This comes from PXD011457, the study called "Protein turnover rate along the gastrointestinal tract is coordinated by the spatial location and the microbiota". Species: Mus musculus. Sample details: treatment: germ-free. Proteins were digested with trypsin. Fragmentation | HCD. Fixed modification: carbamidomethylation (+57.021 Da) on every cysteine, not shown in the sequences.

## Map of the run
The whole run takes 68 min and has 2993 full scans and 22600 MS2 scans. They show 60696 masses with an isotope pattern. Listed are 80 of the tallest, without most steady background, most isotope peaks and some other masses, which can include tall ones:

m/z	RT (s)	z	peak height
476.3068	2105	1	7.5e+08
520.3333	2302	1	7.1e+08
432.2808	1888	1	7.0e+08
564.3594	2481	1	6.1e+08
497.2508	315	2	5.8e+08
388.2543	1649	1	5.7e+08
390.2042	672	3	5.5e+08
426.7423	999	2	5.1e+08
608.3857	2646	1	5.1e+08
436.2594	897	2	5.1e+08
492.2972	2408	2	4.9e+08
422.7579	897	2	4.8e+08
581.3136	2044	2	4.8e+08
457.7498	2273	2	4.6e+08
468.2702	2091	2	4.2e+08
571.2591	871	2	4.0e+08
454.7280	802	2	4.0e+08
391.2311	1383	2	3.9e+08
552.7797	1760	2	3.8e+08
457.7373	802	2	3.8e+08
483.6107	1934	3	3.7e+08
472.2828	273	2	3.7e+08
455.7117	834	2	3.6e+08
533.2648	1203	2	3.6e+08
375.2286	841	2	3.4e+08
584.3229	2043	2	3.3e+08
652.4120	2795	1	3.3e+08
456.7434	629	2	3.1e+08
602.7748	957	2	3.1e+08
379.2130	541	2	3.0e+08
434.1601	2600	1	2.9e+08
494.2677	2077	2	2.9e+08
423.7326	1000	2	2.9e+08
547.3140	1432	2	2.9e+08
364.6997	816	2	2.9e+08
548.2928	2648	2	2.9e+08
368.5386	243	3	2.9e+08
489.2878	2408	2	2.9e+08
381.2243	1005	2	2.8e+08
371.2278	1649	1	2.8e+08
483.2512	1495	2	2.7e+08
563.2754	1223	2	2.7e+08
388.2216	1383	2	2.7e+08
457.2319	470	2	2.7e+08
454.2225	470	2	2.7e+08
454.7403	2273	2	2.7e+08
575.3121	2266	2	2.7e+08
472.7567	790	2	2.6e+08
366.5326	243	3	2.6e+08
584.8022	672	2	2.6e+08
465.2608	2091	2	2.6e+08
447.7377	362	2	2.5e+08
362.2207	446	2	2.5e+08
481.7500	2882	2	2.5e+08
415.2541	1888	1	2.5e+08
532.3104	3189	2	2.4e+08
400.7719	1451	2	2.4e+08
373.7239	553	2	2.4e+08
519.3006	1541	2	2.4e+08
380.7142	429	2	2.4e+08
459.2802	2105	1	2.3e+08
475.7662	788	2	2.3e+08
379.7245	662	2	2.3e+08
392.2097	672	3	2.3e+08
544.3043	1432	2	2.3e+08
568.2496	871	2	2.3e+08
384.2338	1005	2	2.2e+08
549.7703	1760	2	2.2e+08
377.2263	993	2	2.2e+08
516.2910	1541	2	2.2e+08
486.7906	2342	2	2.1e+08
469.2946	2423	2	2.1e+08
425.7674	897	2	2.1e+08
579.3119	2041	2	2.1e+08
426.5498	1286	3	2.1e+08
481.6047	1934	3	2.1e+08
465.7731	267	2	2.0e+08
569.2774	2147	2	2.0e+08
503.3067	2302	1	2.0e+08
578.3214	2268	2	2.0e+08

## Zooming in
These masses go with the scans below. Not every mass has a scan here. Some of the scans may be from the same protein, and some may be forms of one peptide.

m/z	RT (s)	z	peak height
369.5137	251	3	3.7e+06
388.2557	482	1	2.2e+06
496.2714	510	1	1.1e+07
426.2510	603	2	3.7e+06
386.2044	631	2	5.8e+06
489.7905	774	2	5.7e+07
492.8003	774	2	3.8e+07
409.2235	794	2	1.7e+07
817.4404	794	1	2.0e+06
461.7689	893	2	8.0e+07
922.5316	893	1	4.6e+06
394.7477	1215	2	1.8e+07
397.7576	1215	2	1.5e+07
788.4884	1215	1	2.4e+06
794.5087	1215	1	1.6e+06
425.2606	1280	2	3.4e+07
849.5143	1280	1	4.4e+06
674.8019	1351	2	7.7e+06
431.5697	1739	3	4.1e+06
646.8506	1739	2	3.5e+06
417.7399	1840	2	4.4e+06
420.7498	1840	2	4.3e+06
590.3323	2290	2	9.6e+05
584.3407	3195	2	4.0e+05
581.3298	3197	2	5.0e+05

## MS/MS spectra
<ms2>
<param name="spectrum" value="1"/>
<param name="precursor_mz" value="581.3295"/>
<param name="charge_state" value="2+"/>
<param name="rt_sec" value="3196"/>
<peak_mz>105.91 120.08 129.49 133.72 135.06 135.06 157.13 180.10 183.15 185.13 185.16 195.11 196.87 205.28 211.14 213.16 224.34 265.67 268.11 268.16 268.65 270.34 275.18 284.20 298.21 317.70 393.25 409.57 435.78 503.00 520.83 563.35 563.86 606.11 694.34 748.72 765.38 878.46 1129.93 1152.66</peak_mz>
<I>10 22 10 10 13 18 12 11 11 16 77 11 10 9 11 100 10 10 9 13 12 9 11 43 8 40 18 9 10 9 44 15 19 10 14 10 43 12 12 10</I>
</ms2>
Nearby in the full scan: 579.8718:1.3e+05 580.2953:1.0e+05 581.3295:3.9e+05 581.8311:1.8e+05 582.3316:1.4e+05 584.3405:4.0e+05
Potential peptides:
1) VLALAGFDVEK - fairly high
Peak annotations: y6 = 694.34, y7 = 765.38, y8 = 878.46, b2 = 213.16, b3 = 284.20, a2 = 185.16, internal-LA-CO = 157.13, internal-LA = 185.13, internal-LAL = 298.21, immonium F = 120.08

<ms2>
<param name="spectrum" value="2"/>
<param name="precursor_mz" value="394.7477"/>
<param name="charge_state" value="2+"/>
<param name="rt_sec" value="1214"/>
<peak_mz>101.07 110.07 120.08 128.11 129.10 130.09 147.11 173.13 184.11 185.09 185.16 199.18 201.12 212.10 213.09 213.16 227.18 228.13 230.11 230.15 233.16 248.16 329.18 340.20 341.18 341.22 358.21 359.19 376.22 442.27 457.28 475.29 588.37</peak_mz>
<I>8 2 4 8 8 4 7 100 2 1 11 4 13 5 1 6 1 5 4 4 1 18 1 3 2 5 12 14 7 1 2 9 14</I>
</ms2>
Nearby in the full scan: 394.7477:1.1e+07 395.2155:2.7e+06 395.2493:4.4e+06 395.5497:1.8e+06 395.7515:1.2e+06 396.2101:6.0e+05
Potential peptides:
1) SLLVQTK - high
Peak annotations: y1 = 147.11, y2 = 248.16, y3 = 376.22, y4 = 475.29, y5 = 588.37, b2 = 201.12, y1-H2O = 129.10, y1-NH3 = 130.09, y2-H2O = 230.15, y3-H2O = 358.21, y3-NH3 = 359.19, y4-H2O = 457.28, a2 = 173.13, internal-LV-CO = 185.16, internal-LL-CO = 199.18, internal-QT-H2O = 212.10, internal-LV = 213.16, internal-LL = 227.18, internal-VQ = 228.13, internal-QT = 230.11, internal-VQT = 329.18, internal-LVQ = 341.22, internal-LVQT = 442.27, immonium Q = 101.07

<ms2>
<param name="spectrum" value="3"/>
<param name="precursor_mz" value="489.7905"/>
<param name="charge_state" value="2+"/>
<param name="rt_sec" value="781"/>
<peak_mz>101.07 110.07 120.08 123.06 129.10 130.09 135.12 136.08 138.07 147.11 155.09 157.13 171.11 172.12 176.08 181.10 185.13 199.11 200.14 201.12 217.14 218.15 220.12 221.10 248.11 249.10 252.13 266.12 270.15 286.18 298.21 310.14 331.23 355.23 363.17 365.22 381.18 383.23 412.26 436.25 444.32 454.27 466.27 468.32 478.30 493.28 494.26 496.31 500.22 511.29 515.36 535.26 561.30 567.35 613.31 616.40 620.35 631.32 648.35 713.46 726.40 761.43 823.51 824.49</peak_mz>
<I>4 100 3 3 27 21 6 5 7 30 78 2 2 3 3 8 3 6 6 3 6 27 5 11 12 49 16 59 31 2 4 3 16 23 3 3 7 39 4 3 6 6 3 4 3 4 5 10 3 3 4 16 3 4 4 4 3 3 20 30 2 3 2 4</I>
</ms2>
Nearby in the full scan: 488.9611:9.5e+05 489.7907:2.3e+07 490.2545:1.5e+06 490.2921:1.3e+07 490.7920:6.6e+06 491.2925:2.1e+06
Potential peptides:
1) HQPTAIIAK - high
Peak annotations: y1 = 147.11, y2 = 218.15, y3 = 331.23, y4 = 444.32, y5 = 515.36, y6 = 616.40, y7 = 713.46, b2 = 266.12, b5 = 535.26, b6 = 648.35, b7 = 761.43, y1-H2O = 129.10, y1-NH3 = 130.09, y2-H2O = 200.14, y2-NH3 = 201.12, y8-H2O = 823.51, y8-NH3 = 824.49, y8-H2O++ = 412.26, b2-H2O = 248.11, b2-NH3 = 249.10, b6-NH3 = 631.32, a6 = 620.35, internal-AI-CO = 157.13, internal-PT-CO = 171.11, internal-PT-H2O = 181.10, internal-AI = 185.13, internal-PT = 199.11, internal-PTA-H2O = 252.13, internal-PTA = 270.15, internal-TAI = 286.18, internal-AII = 298.21, internal-PTAI = 383.23, internal-PTAII = 496.31, internal-PTAIIA = 567.35, immonium Q = 101.07, immonium H = 110.07

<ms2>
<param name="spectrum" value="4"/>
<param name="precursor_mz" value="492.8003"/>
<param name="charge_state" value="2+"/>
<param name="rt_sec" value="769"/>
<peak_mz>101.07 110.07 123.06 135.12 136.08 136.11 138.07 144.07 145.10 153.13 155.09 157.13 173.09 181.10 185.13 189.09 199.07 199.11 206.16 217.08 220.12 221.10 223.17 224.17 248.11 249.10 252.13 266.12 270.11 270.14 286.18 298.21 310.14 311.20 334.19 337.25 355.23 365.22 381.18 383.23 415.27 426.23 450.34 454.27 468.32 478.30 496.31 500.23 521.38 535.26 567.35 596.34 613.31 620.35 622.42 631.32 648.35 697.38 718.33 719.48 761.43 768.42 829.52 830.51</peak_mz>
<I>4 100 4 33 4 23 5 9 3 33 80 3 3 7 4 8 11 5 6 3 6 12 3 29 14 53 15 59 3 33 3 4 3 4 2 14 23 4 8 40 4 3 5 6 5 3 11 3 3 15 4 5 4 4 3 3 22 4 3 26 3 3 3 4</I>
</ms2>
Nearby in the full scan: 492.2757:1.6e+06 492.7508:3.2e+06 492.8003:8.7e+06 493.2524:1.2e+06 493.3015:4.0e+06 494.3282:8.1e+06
Relative to scan 3, the neutral mass is about 6.02 Da heavier. The peaks in common include that scan's b2, b5, b6 and b7. Moved by the same mass: scan 3's y1 to 153.13, y2 to 224.17, y3 to 337.25, y4 to 450.34, y5 to 521.38.
Potential peptides:
1) HQPTAIIAK[Label:13C(6)] - high
Peak annotations: y1 = 153.13, y2 = 224.17, y3 = 337.25, y4 = 450.34, y5 = 521.38, y6 = 622.42, y7 = 719.48, b2 = 266.12, b5 = 535.26, b6 = 648.35, b7 = 761.43, y1-H2O = 135.12, y1-NH3 = 136.11, y2-H2O = 206.16, y8-H2O = 829.52, y8-NH3 = 830.51, y8-H2O++ = 415.27, b2-H2O = 248.11, b2-NH3 = 249.10, b6-NH3 = 631.32, a6 = 620.35, internal-TA-CO = 145.10, internal-AI-CO = 157.13, internal-TA = 173.09, internal-PT-H2O = 181.10, internal-AI = 185.13, internal-PT = 199.11, internal-PTA-H2O = 252.13, internal-PTA = 270.14, internal-TAI = 286.18, internal-AII = 298.21, internal-PTAI = 383.23, internal-PTAII = 496.31, internal-PTAIIA = 567.35, immonium Q = 101.07, immonium H = 110.07

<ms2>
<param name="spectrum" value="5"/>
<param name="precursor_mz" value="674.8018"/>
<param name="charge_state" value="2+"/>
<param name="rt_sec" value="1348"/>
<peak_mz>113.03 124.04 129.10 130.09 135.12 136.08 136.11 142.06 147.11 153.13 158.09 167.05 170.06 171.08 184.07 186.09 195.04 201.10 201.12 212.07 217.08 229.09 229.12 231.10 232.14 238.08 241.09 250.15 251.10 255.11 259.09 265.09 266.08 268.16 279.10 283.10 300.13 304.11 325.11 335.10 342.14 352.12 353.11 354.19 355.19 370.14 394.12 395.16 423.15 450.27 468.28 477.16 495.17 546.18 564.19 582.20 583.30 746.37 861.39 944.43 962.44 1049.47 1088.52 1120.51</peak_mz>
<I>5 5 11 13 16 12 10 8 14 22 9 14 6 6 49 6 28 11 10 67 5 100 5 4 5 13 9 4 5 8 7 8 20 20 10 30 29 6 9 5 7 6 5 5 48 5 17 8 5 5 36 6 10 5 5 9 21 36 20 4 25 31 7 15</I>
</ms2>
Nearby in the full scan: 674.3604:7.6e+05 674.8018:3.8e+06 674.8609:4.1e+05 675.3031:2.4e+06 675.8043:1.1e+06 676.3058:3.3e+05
Potential peptides:
1) NNASTDYDLSDK[Label:13C(6)] - high
Peak annotations: y1 = 153.13, y2 = 268.16, y3 = 355.19, y4 = 468.28, y5 = 583.30, y6 = 746.37, y7 = 861.39, y8 = 962.44, y9 = 1049.47, y10 = 1120.51, b2 = 229.09, b3 = 300.13, y1-H2O = 135.12, y1-NH3 = 136.11, y2-H2O = 250.15, y4-H2O = 450.27, y8-H2O = 944.43, b2-NH3 = 212.07, b3-NH3 = 283.10, b4-NH3 = 370.14, a2 = 201.10, internal-NA-CO = 158.09, internal-NA = 186.09, internal-LS = 201.12, internal-TD = 217.08, internal-DL = 229.12, internal-DY-CO = 251.10, internal-DY = 279.10, internal-STD = 304.11, internal-DYD = 394.12, internal-TDYD = 495.17, immonium Y = 136.08

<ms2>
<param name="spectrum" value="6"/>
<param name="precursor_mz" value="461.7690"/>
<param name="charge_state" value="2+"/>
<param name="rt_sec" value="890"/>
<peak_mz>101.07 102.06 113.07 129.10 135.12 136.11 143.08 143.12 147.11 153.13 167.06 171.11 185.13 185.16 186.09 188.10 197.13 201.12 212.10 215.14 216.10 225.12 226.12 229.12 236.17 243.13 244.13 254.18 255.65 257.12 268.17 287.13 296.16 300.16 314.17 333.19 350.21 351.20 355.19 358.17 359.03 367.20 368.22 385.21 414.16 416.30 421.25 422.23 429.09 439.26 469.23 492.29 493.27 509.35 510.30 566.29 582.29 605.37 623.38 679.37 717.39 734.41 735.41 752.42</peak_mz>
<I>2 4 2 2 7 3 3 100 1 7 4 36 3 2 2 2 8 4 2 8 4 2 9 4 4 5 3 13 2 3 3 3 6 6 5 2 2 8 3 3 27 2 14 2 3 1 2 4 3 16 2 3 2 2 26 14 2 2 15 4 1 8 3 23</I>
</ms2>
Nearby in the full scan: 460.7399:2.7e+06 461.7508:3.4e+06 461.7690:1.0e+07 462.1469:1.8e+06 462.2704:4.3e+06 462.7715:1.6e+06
Potential peptides:
1) AVELAANTK[Label:13C(6)] - high
Peak annotations: y1 = 153.13, y2 = 254.18, y3 = 368.22, y4 = 439.26, y5 = 510.30, y5++ = 255.65, y6 = 623.38, y7 = 752.42, b2 = 171.11, b3 = 300.16, y1-H2O = 135.12, y1-NH3 = 136.11, y2-H2O = 236.17, y3-H2O = 350.21, y3-NH3 = 351.20, y4-H2O = 421.25, y4-NH3 = 422.23, y5-H2O = 492.29, y5-NH3 = 493.27, y6-H2O = 605.37, y7-H2O = 734.41, a2 = 143.12, internal-AA = 143.08, internal-LA = 185.13, internal-AN = 186.09, internal-NT-CO = 188.10, internal-VE-CO = 201.12, internal-EL-CO = 215.14, internal-NT = 216.10, internal-EL-H2O = 225.12, internal-VE = 229.12, internal-EL = 243.13, internal-AAN = 257.12, internal-ANT = 287.13, internal-ELA-H2O = 296.16, internal-ELA = 314.17, internal-AANT = 358.17, internal-ELAA = 385.21, immonium E = 102.06

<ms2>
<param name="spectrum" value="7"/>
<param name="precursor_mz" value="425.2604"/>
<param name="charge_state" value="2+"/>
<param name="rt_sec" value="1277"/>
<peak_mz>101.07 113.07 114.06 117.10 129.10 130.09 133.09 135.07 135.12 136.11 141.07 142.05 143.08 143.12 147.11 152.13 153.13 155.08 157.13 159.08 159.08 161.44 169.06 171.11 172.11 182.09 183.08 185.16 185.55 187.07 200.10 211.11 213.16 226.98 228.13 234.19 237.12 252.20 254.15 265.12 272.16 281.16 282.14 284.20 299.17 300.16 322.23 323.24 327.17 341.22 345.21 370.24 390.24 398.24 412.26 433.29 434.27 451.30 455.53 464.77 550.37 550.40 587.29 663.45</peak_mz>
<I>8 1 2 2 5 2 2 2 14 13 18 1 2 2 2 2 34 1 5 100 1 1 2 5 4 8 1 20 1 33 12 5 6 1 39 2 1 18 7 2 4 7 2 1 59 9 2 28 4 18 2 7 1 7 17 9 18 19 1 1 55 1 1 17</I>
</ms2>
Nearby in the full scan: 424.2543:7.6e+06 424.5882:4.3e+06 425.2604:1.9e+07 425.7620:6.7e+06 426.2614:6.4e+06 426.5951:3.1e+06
Potential peptides:
1) DAIVQAVK[Label:13C(6)] - high
Peak annotations: y1 = 153.13, y2 = 252.20, y3 = 323.24, y4 = 451.30, y5 = 550.37, y6 = 663.45, b2 = 187.07, b3 = 300.16, y1-H2O = 135.12, y1-NH3 = 136.11, y2-H2O = 234.19, y4-H2O = 433.29, y4-NH3 = 434.27, b2-H2O = 169.06, b3-H2O = 282.14, a2 = 159.08, a3 = 272.16, internal-AV-CO = 143.12, internal-AV = 171.11, internal-QA-CO = 172.11, internal-IV-CO = 185.16, internal-QA = 200.10, internal-IV = 213.16, internal-VQ = 228.13, internal-AIV = 284.20, internal-VQA = 299.17, internal-IVQ = 341.22, internal-VQAV = 398.24, internal-AIVQ = 412.26, immonium Q = 101.07

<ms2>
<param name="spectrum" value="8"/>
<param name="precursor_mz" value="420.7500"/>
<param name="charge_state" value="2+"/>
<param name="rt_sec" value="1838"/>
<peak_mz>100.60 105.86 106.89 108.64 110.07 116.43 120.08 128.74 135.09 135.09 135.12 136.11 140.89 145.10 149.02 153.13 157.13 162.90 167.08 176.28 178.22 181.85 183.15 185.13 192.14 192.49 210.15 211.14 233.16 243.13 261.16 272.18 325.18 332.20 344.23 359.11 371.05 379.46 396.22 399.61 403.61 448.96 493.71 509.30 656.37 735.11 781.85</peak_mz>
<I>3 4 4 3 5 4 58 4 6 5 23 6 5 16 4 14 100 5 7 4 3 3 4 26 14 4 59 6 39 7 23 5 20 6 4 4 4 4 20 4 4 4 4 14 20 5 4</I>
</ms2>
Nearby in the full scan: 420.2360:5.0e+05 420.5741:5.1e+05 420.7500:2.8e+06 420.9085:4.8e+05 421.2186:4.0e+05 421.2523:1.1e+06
Potential peptides:
1) AIFLADGK[Label:13C(6)] - high
Peak annotations: y1 = 153.13, y2 = 210.15, y3 = 325.18, y4 = 396.22, y5 = 509.30, y6 = 656.37, b2 = 185.13, b3 = 332.20, y1-H2O = 135.12, y1-NH3 = 136.11, y2-H2O = 192.14, a2 = 157.13, internal-IF-CO = 233.16, internal-IF = 261.16, immonium F = 120.08

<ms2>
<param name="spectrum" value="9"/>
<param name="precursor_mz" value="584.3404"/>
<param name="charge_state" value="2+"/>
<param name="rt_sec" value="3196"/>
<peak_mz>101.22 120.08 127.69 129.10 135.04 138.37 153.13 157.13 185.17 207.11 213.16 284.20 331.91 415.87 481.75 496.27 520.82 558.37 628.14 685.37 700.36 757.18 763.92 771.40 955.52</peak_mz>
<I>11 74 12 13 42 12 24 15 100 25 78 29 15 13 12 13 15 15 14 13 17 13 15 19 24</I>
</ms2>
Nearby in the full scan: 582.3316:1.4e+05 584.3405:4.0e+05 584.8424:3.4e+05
Against scan 1, this peptide measures about 6.02 Da heavier. Shared peaks include scan 1's b2 and b3. Shifted by that mass: that scan's y6 to 700.36, y7 to 771.40.
Potential peptides:
1) VLALAGFDVEK[Label:13C(6)] - high
Peak annotations: y1 = 153.13, y4 = 496.27, y6 = 700.36, y7 = 771.40, y9 = 955.52, b2 = 213.16, b3 = 284.20, a2 = 185.17, immonium F = 120.08

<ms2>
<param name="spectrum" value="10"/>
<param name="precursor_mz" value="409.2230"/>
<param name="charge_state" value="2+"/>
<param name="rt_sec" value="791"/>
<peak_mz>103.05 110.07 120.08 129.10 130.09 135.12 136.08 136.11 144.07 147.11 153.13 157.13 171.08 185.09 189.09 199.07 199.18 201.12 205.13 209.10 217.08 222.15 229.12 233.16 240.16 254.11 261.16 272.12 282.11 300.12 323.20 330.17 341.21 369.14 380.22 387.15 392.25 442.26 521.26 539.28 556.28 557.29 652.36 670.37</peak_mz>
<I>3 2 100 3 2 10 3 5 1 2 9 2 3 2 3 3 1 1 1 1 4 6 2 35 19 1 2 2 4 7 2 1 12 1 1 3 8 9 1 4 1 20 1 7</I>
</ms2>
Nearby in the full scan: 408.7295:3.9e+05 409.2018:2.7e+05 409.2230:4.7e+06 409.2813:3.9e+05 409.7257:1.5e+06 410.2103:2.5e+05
Potential peptides:
1) FIDTTSK[Label:13C(6)] - high
Peak annotations: y1 = 153.13, y2 = 240.16, y3 = 341.21, y4 = 442.26, y5 = 557.29, y6 = 670.37, b2 = 261.16, y1-H2O = 135.12, y1-NH3 = 136.11, y2-H2O = 222.15, y3-H2O = 323.20, y5-H2O = 539.28, y6-H2O = 652.36, a2 = 233.16, internal-TS-H2O = 171.08, internal-TS = 189.09, internal-DT-H2O = 199.07, internal-ID-CO = 201.12, internal-DT = 217.08, internal-ID = 229.12, internal-IDT = 330.17, immonium F = 120.08

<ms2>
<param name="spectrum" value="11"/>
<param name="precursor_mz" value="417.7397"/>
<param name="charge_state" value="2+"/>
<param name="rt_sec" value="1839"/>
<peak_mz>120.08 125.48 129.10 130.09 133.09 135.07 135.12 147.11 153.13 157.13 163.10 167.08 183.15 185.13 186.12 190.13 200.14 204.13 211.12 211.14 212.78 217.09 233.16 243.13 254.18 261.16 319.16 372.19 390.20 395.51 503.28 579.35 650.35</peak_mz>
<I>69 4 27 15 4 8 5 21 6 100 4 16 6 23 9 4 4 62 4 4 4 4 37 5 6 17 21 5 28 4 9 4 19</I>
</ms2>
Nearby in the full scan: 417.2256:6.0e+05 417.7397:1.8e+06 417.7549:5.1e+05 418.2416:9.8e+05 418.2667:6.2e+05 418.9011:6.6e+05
Relative to scan 8, this peptide measures about 6.02 Da lighter. Recurring here: that scan's b2. Moved by the same mass: scan 8's y1 to 147.11, y2 to 204.13, y3 to 319.16, y4 to 390.20, y5 to 503.28.
Potential peptides:
1) AIFLADGK - high
Peak annotations: y1 = 147.11, y2 = 204.13, y3 = 319.16, y4 = 390.20, y5 = 503.28, y6 = 650.35, b2 = 185.13, y1-H2O = 129.10, y1-NH3 = 130.09, y2-H2O = 186.12, y4-H2O = 372.19, a2 = 157.13, internal-IF-CO = 233.16, internal-IF = 261.16, immonium F = 120.08

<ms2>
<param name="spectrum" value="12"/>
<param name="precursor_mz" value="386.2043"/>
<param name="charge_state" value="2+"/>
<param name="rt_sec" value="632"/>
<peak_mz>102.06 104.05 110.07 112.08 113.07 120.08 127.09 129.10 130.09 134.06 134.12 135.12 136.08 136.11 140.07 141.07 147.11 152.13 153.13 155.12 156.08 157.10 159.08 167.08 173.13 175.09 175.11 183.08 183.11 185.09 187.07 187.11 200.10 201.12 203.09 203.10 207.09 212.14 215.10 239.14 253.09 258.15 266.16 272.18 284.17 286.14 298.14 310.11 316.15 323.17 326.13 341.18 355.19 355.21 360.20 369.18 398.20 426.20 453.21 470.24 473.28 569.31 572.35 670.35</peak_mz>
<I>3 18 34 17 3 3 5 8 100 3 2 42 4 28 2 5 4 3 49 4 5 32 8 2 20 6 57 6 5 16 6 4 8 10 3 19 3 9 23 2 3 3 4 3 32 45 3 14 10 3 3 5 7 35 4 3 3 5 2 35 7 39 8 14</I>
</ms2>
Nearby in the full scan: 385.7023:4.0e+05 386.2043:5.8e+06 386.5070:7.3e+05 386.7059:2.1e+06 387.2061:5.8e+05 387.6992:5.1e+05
Potential peptides:
1) TTVDAMK[Label:13C(6)] - high
Peak annotations: y1 = 153.13, y2 = 284.17, y3 = 355.21, y4 = 470.24, y5 = 569.31, y6 = 670.35, b2 = 203.10, y1-H2O = 135.12, y1-NH3 = 136.11, y2-H2O = 266.16, y4-NH3 = 453.21, b2-H2O = 185.09, a2 = 175.11, internal-VDA = 286.14, internal-TVD-H2O = 298.14, internal-TVD = 316.15, immonium M = 104.05

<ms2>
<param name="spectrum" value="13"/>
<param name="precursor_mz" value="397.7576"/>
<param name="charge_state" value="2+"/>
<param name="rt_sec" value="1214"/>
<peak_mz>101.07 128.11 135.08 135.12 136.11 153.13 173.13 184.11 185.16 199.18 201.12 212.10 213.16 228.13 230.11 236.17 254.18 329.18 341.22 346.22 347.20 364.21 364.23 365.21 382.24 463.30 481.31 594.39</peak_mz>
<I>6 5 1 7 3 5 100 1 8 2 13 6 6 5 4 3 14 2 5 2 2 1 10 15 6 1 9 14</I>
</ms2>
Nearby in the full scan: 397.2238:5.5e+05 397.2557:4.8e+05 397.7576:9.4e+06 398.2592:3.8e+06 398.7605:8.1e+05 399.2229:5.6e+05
Compared with scan 2, this peptide measures about 6.02 Da heavier. Recurring here: that scan's b2. Moved by the same mass: that scan's y1 to 153.13, y2 to 254.18, y3 to 382.24, y4 to 481.31, y5 to 594.39.
Potential peptides:
1) SLLVQTK[Label:13C(6)] - high
Peak annotations: y1 = 153.13, y2 = 254.18, y3 = 382.24, y4 = 481.31, y5 = 594.39, b2 = 201.12, y1-H2O = 135.12, y1-NH3 = 136.11, y2-H2O = 236.17, y3-H2O = 364.23, y3-NH3 = 365.21, y4-H2O = 463.30, a2 = 173.13, internal-LV-CO = 185.16, internal-QT-H2O = 212.10, internal-LV = 213.16, internal-VQ = 228.13, internal-QT = 230.11, internal-VQT = 329.18, internal-LVQ = 341.22, immonium Q = 101.07

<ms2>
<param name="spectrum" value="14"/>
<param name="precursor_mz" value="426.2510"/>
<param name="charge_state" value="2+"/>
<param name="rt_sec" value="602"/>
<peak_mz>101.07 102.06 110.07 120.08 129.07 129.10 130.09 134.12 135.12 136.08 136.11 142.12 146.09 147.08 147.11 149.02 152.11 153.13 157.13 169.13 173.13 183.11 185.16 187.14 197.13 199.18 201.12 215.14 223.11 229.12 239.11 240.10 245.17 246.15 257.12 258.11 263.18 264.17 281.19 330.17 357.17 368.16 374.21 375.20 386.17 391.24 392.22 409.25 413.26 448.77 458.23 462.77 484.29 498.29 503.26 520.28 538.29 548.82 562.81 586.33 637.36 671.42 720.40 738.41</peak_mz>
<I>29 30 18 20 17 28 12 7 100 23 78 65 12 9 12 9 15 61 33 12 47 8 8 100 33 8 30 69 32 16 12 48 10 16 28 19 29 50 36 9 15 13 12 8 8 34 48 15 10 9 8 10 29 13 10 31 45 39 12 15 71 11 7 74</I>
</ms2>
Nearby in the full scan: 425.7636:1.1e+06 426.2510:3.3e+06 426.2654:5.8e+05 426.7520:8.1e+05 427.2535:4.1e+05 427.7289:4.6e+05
Potential peptides:
1) ITVEQQK[Label:13C(6)] - high
Peak annotations: y1 = 153.13, y2 = 281.19, y3 = 409.25, y4 = 538.29, y5 = 637.36, y6 = 738.41, b2 = 215.14, y1-H2O = 135.12, y1-NH3 = 136.11, y2-H2O = 263.18, y2-NH3 = 264.17, y3-H2O = 391.24, y3-NH3 = 392.22, y4-H2O = 520.28, y6-H2O = 720.40, b2-H2O = 197.13, a2 = 187.14, internal-TV-CO = 173.13, internal-TV-H2O = 183.11, internal-TV = 201.12, internal-VE = 229.12, internal-EQ-H2O = 240.10, internal-QQ = 257.12, internal-EQ = 258.11, internal-TVE = 330.17, internal-VEQ = 357.17, internal-EQQ-H2O = 368.16, internal-EQQ = 386.17, internal-TVEQ = 458.23, immonium Q = 101.07, immonium E = 102.06

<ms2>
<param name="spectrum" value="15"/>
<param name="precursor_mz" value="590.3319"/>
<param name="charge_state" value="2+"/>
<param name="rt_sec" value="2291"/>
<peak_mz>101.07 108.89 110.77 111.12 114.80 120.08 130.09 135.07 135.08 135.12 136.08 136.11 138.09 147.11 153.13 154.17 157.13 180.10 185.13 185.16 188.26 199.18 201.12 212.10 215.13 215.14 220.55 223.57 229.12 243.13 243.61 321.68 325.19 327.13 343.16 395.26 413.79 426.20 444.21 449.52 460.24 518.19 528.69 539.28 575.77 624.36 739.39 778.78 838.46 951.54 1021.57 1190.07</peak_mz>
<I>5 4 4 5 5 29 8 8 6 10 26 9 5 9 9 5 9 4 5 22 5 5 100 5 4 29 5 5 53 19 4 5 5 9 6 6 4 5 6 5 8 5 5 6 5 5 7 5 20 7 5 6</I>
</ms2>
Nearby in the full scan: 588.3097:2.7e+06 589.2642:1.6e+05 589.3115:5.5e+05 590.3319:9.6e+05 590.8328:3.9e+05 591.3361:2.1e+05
Potential peptides:
1) DLIVDQTIEK[Label:13C(6)] - low
2) DLLVDQTIEK[Label:13C(6)] - low
Peak annotations for the leading candidate: y1 = 153.13, y3 = 395.26, y5 = 624.36, y6 = 739.39, y7 = 838.46, y8 = 951.54, b2 = 229.12, y1-H2O = 135.12, y1-NH3 = 136.11, a2 = 201.12, internal-VDQ = 343.16, internal-VDQT = 444.21, immonium Q = 101.07

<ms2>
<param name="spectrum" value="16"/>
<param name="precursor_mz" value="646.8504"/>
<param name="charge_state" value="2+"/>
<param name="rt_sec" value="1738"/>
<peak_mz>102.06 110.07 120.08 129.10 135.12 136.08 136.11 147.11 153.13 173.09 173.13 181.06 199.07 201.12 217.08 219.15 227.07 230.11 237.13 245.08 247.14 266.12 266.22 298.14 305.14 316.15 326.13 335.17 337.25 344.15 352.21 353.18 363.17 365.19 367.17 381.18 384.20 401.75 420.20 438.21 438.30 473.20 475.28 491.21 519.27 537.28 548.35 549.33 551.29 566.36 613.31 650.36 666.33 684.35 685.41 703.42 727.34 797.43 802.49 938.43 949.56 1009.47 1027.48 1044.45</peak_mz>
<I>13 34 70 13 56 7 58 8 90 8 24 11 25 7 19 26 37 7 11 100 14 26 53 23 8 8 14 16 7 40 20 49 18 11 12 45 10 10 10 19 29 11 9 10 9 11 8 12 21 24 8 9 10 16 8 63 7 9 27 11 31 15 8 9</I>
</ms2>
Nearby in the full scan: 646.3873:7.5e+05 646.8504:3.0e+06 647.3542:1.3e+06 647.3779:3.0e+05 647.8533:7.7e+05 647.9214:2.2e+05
Potential peptides:
1) EDVFVHQTAIK[Label:13C(6)] - high
Peak annotations: y1 = 153.13, y2 = 266.22, y3 = 337.25, y4 = 438.30, y5 = 566.36, y6 = 703.42, y6++ = 352.21, y7 = 802.49, y7++ = 401.75, y8 = 949.56, y8++ = 475.28, b2 = 245.08, b3 = 344.15, b4 = 491.21, b6 = 727.34, b9 = 1027.48, y1-H2O = 135.12, y1-NH3 = 136.11, y5-H2O = 548.35, y5-NH3 = 549.33, y6-H2O = 685.41, b2-H2O = 227.07, b3-H2O = 326.13, b4-H2O = 473.20, b8-H2O = 938.43, b9-H2O = 1009.47, a1 = 102.06, a2 = 217.08, a3 = 316.15, internal-TA = 173.09, internal-VF-CO = 219.15, internal-QT = 230.11, internal-VH = 237.13, internal-VF = 247.14, internal-HQ = 266.12, internal-VHQ = 365.19, internal-HQT = 367.17, internal-FVH = 384.20, internal-HQTA = 438.21, immonium H = 110.07, immonium F = 120.08

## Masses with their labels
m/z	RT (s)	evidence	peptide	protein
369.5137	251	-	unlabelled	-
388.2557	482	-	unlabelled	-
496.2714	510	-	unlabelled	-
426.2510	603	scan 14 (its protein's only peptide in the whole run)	ITVEQQK[Label:13C(6)]	Rab8a (rests on one peptide)
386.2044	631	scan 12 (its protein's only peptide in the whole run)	TTVDAMK[Label:13C(6)]	Chmp5 (rests on one peptide)
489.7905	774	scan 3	HQPTAIIAK	Tkt
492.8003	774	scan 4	HQPTAIIAK[Label:13C(6)]	Tkt
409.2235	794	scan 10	FIDTTSK[Label:13C(6)]	Rpl3 (or a close relative)
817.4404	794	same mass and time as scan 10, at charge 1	FIDTTSK[Label:13C(6)]	Rpl3 (or a close relative)
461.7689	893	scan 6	AVELAANTK[Label:13C(6)]	Tkt
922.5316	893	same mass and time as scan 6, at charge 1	AVELAANTK[Label:13C(6)]	Tkt
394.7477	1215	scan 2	SLLVQTK	Rpl3
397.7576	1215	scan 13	SLLVQTK[Label:13C(6)]	Rpl3
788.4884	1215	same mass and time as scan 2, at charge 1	SLLVQTK	Rpl3
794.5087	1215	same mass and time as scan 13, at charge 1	SLLVQTK[Label:13C(6)]	Rpl3
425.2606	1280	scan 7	DAIVQAVK[Label:13C(6)]	Tkt
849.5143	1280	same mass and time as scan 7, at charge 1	DAIVQAVK[Label:13C(6)]	Tkt
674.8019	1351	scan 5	NNASTDYDLSDK[Label:13C(6)]	Rpl3
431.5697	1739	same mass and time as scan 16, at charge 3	EDVFVHQTAIK[Label:13C(6)]	Ybx1 (or a close relative)
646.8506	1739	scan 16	EDVFVHQTAIK[Label:13C(6)]	Ybx1 (or a close relative)
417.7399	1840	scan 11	AIFLADGK	Coro1b
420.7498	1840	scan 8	AIFLADGK[Label:13C(6)]	Coro1b
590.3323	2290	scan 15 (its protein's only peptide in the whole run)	DLIVDQTIEK[Label:13C(6)] (I or L uncertain)	Numb (or a close relative) (rests on one peptide)
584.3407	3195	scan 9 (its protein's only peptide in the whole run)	VLALAGFDVEK[Label:13C(6)]	Lzic (rests on one peptide)
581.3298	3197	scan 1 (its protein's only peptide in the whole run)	VLALAGFDVEK	Lzic (rests on one peptide)

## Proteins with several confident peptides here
- Scans 2, 5, 10 and 13: 3 peptides of Large ribosomal subunit protein uL3 (Rpl3, P27659). These scans cover residues 301-312, 350-356 and 367-373 of its 403 residues. 1 of the peptides could also come from a close relative.
- Scans 3, 4, 6 and 7: 3 peptides of Transketolase (Tkt, P40142). These scans cover residues 233-241, 457-465 and 610-617 of its 623 residues.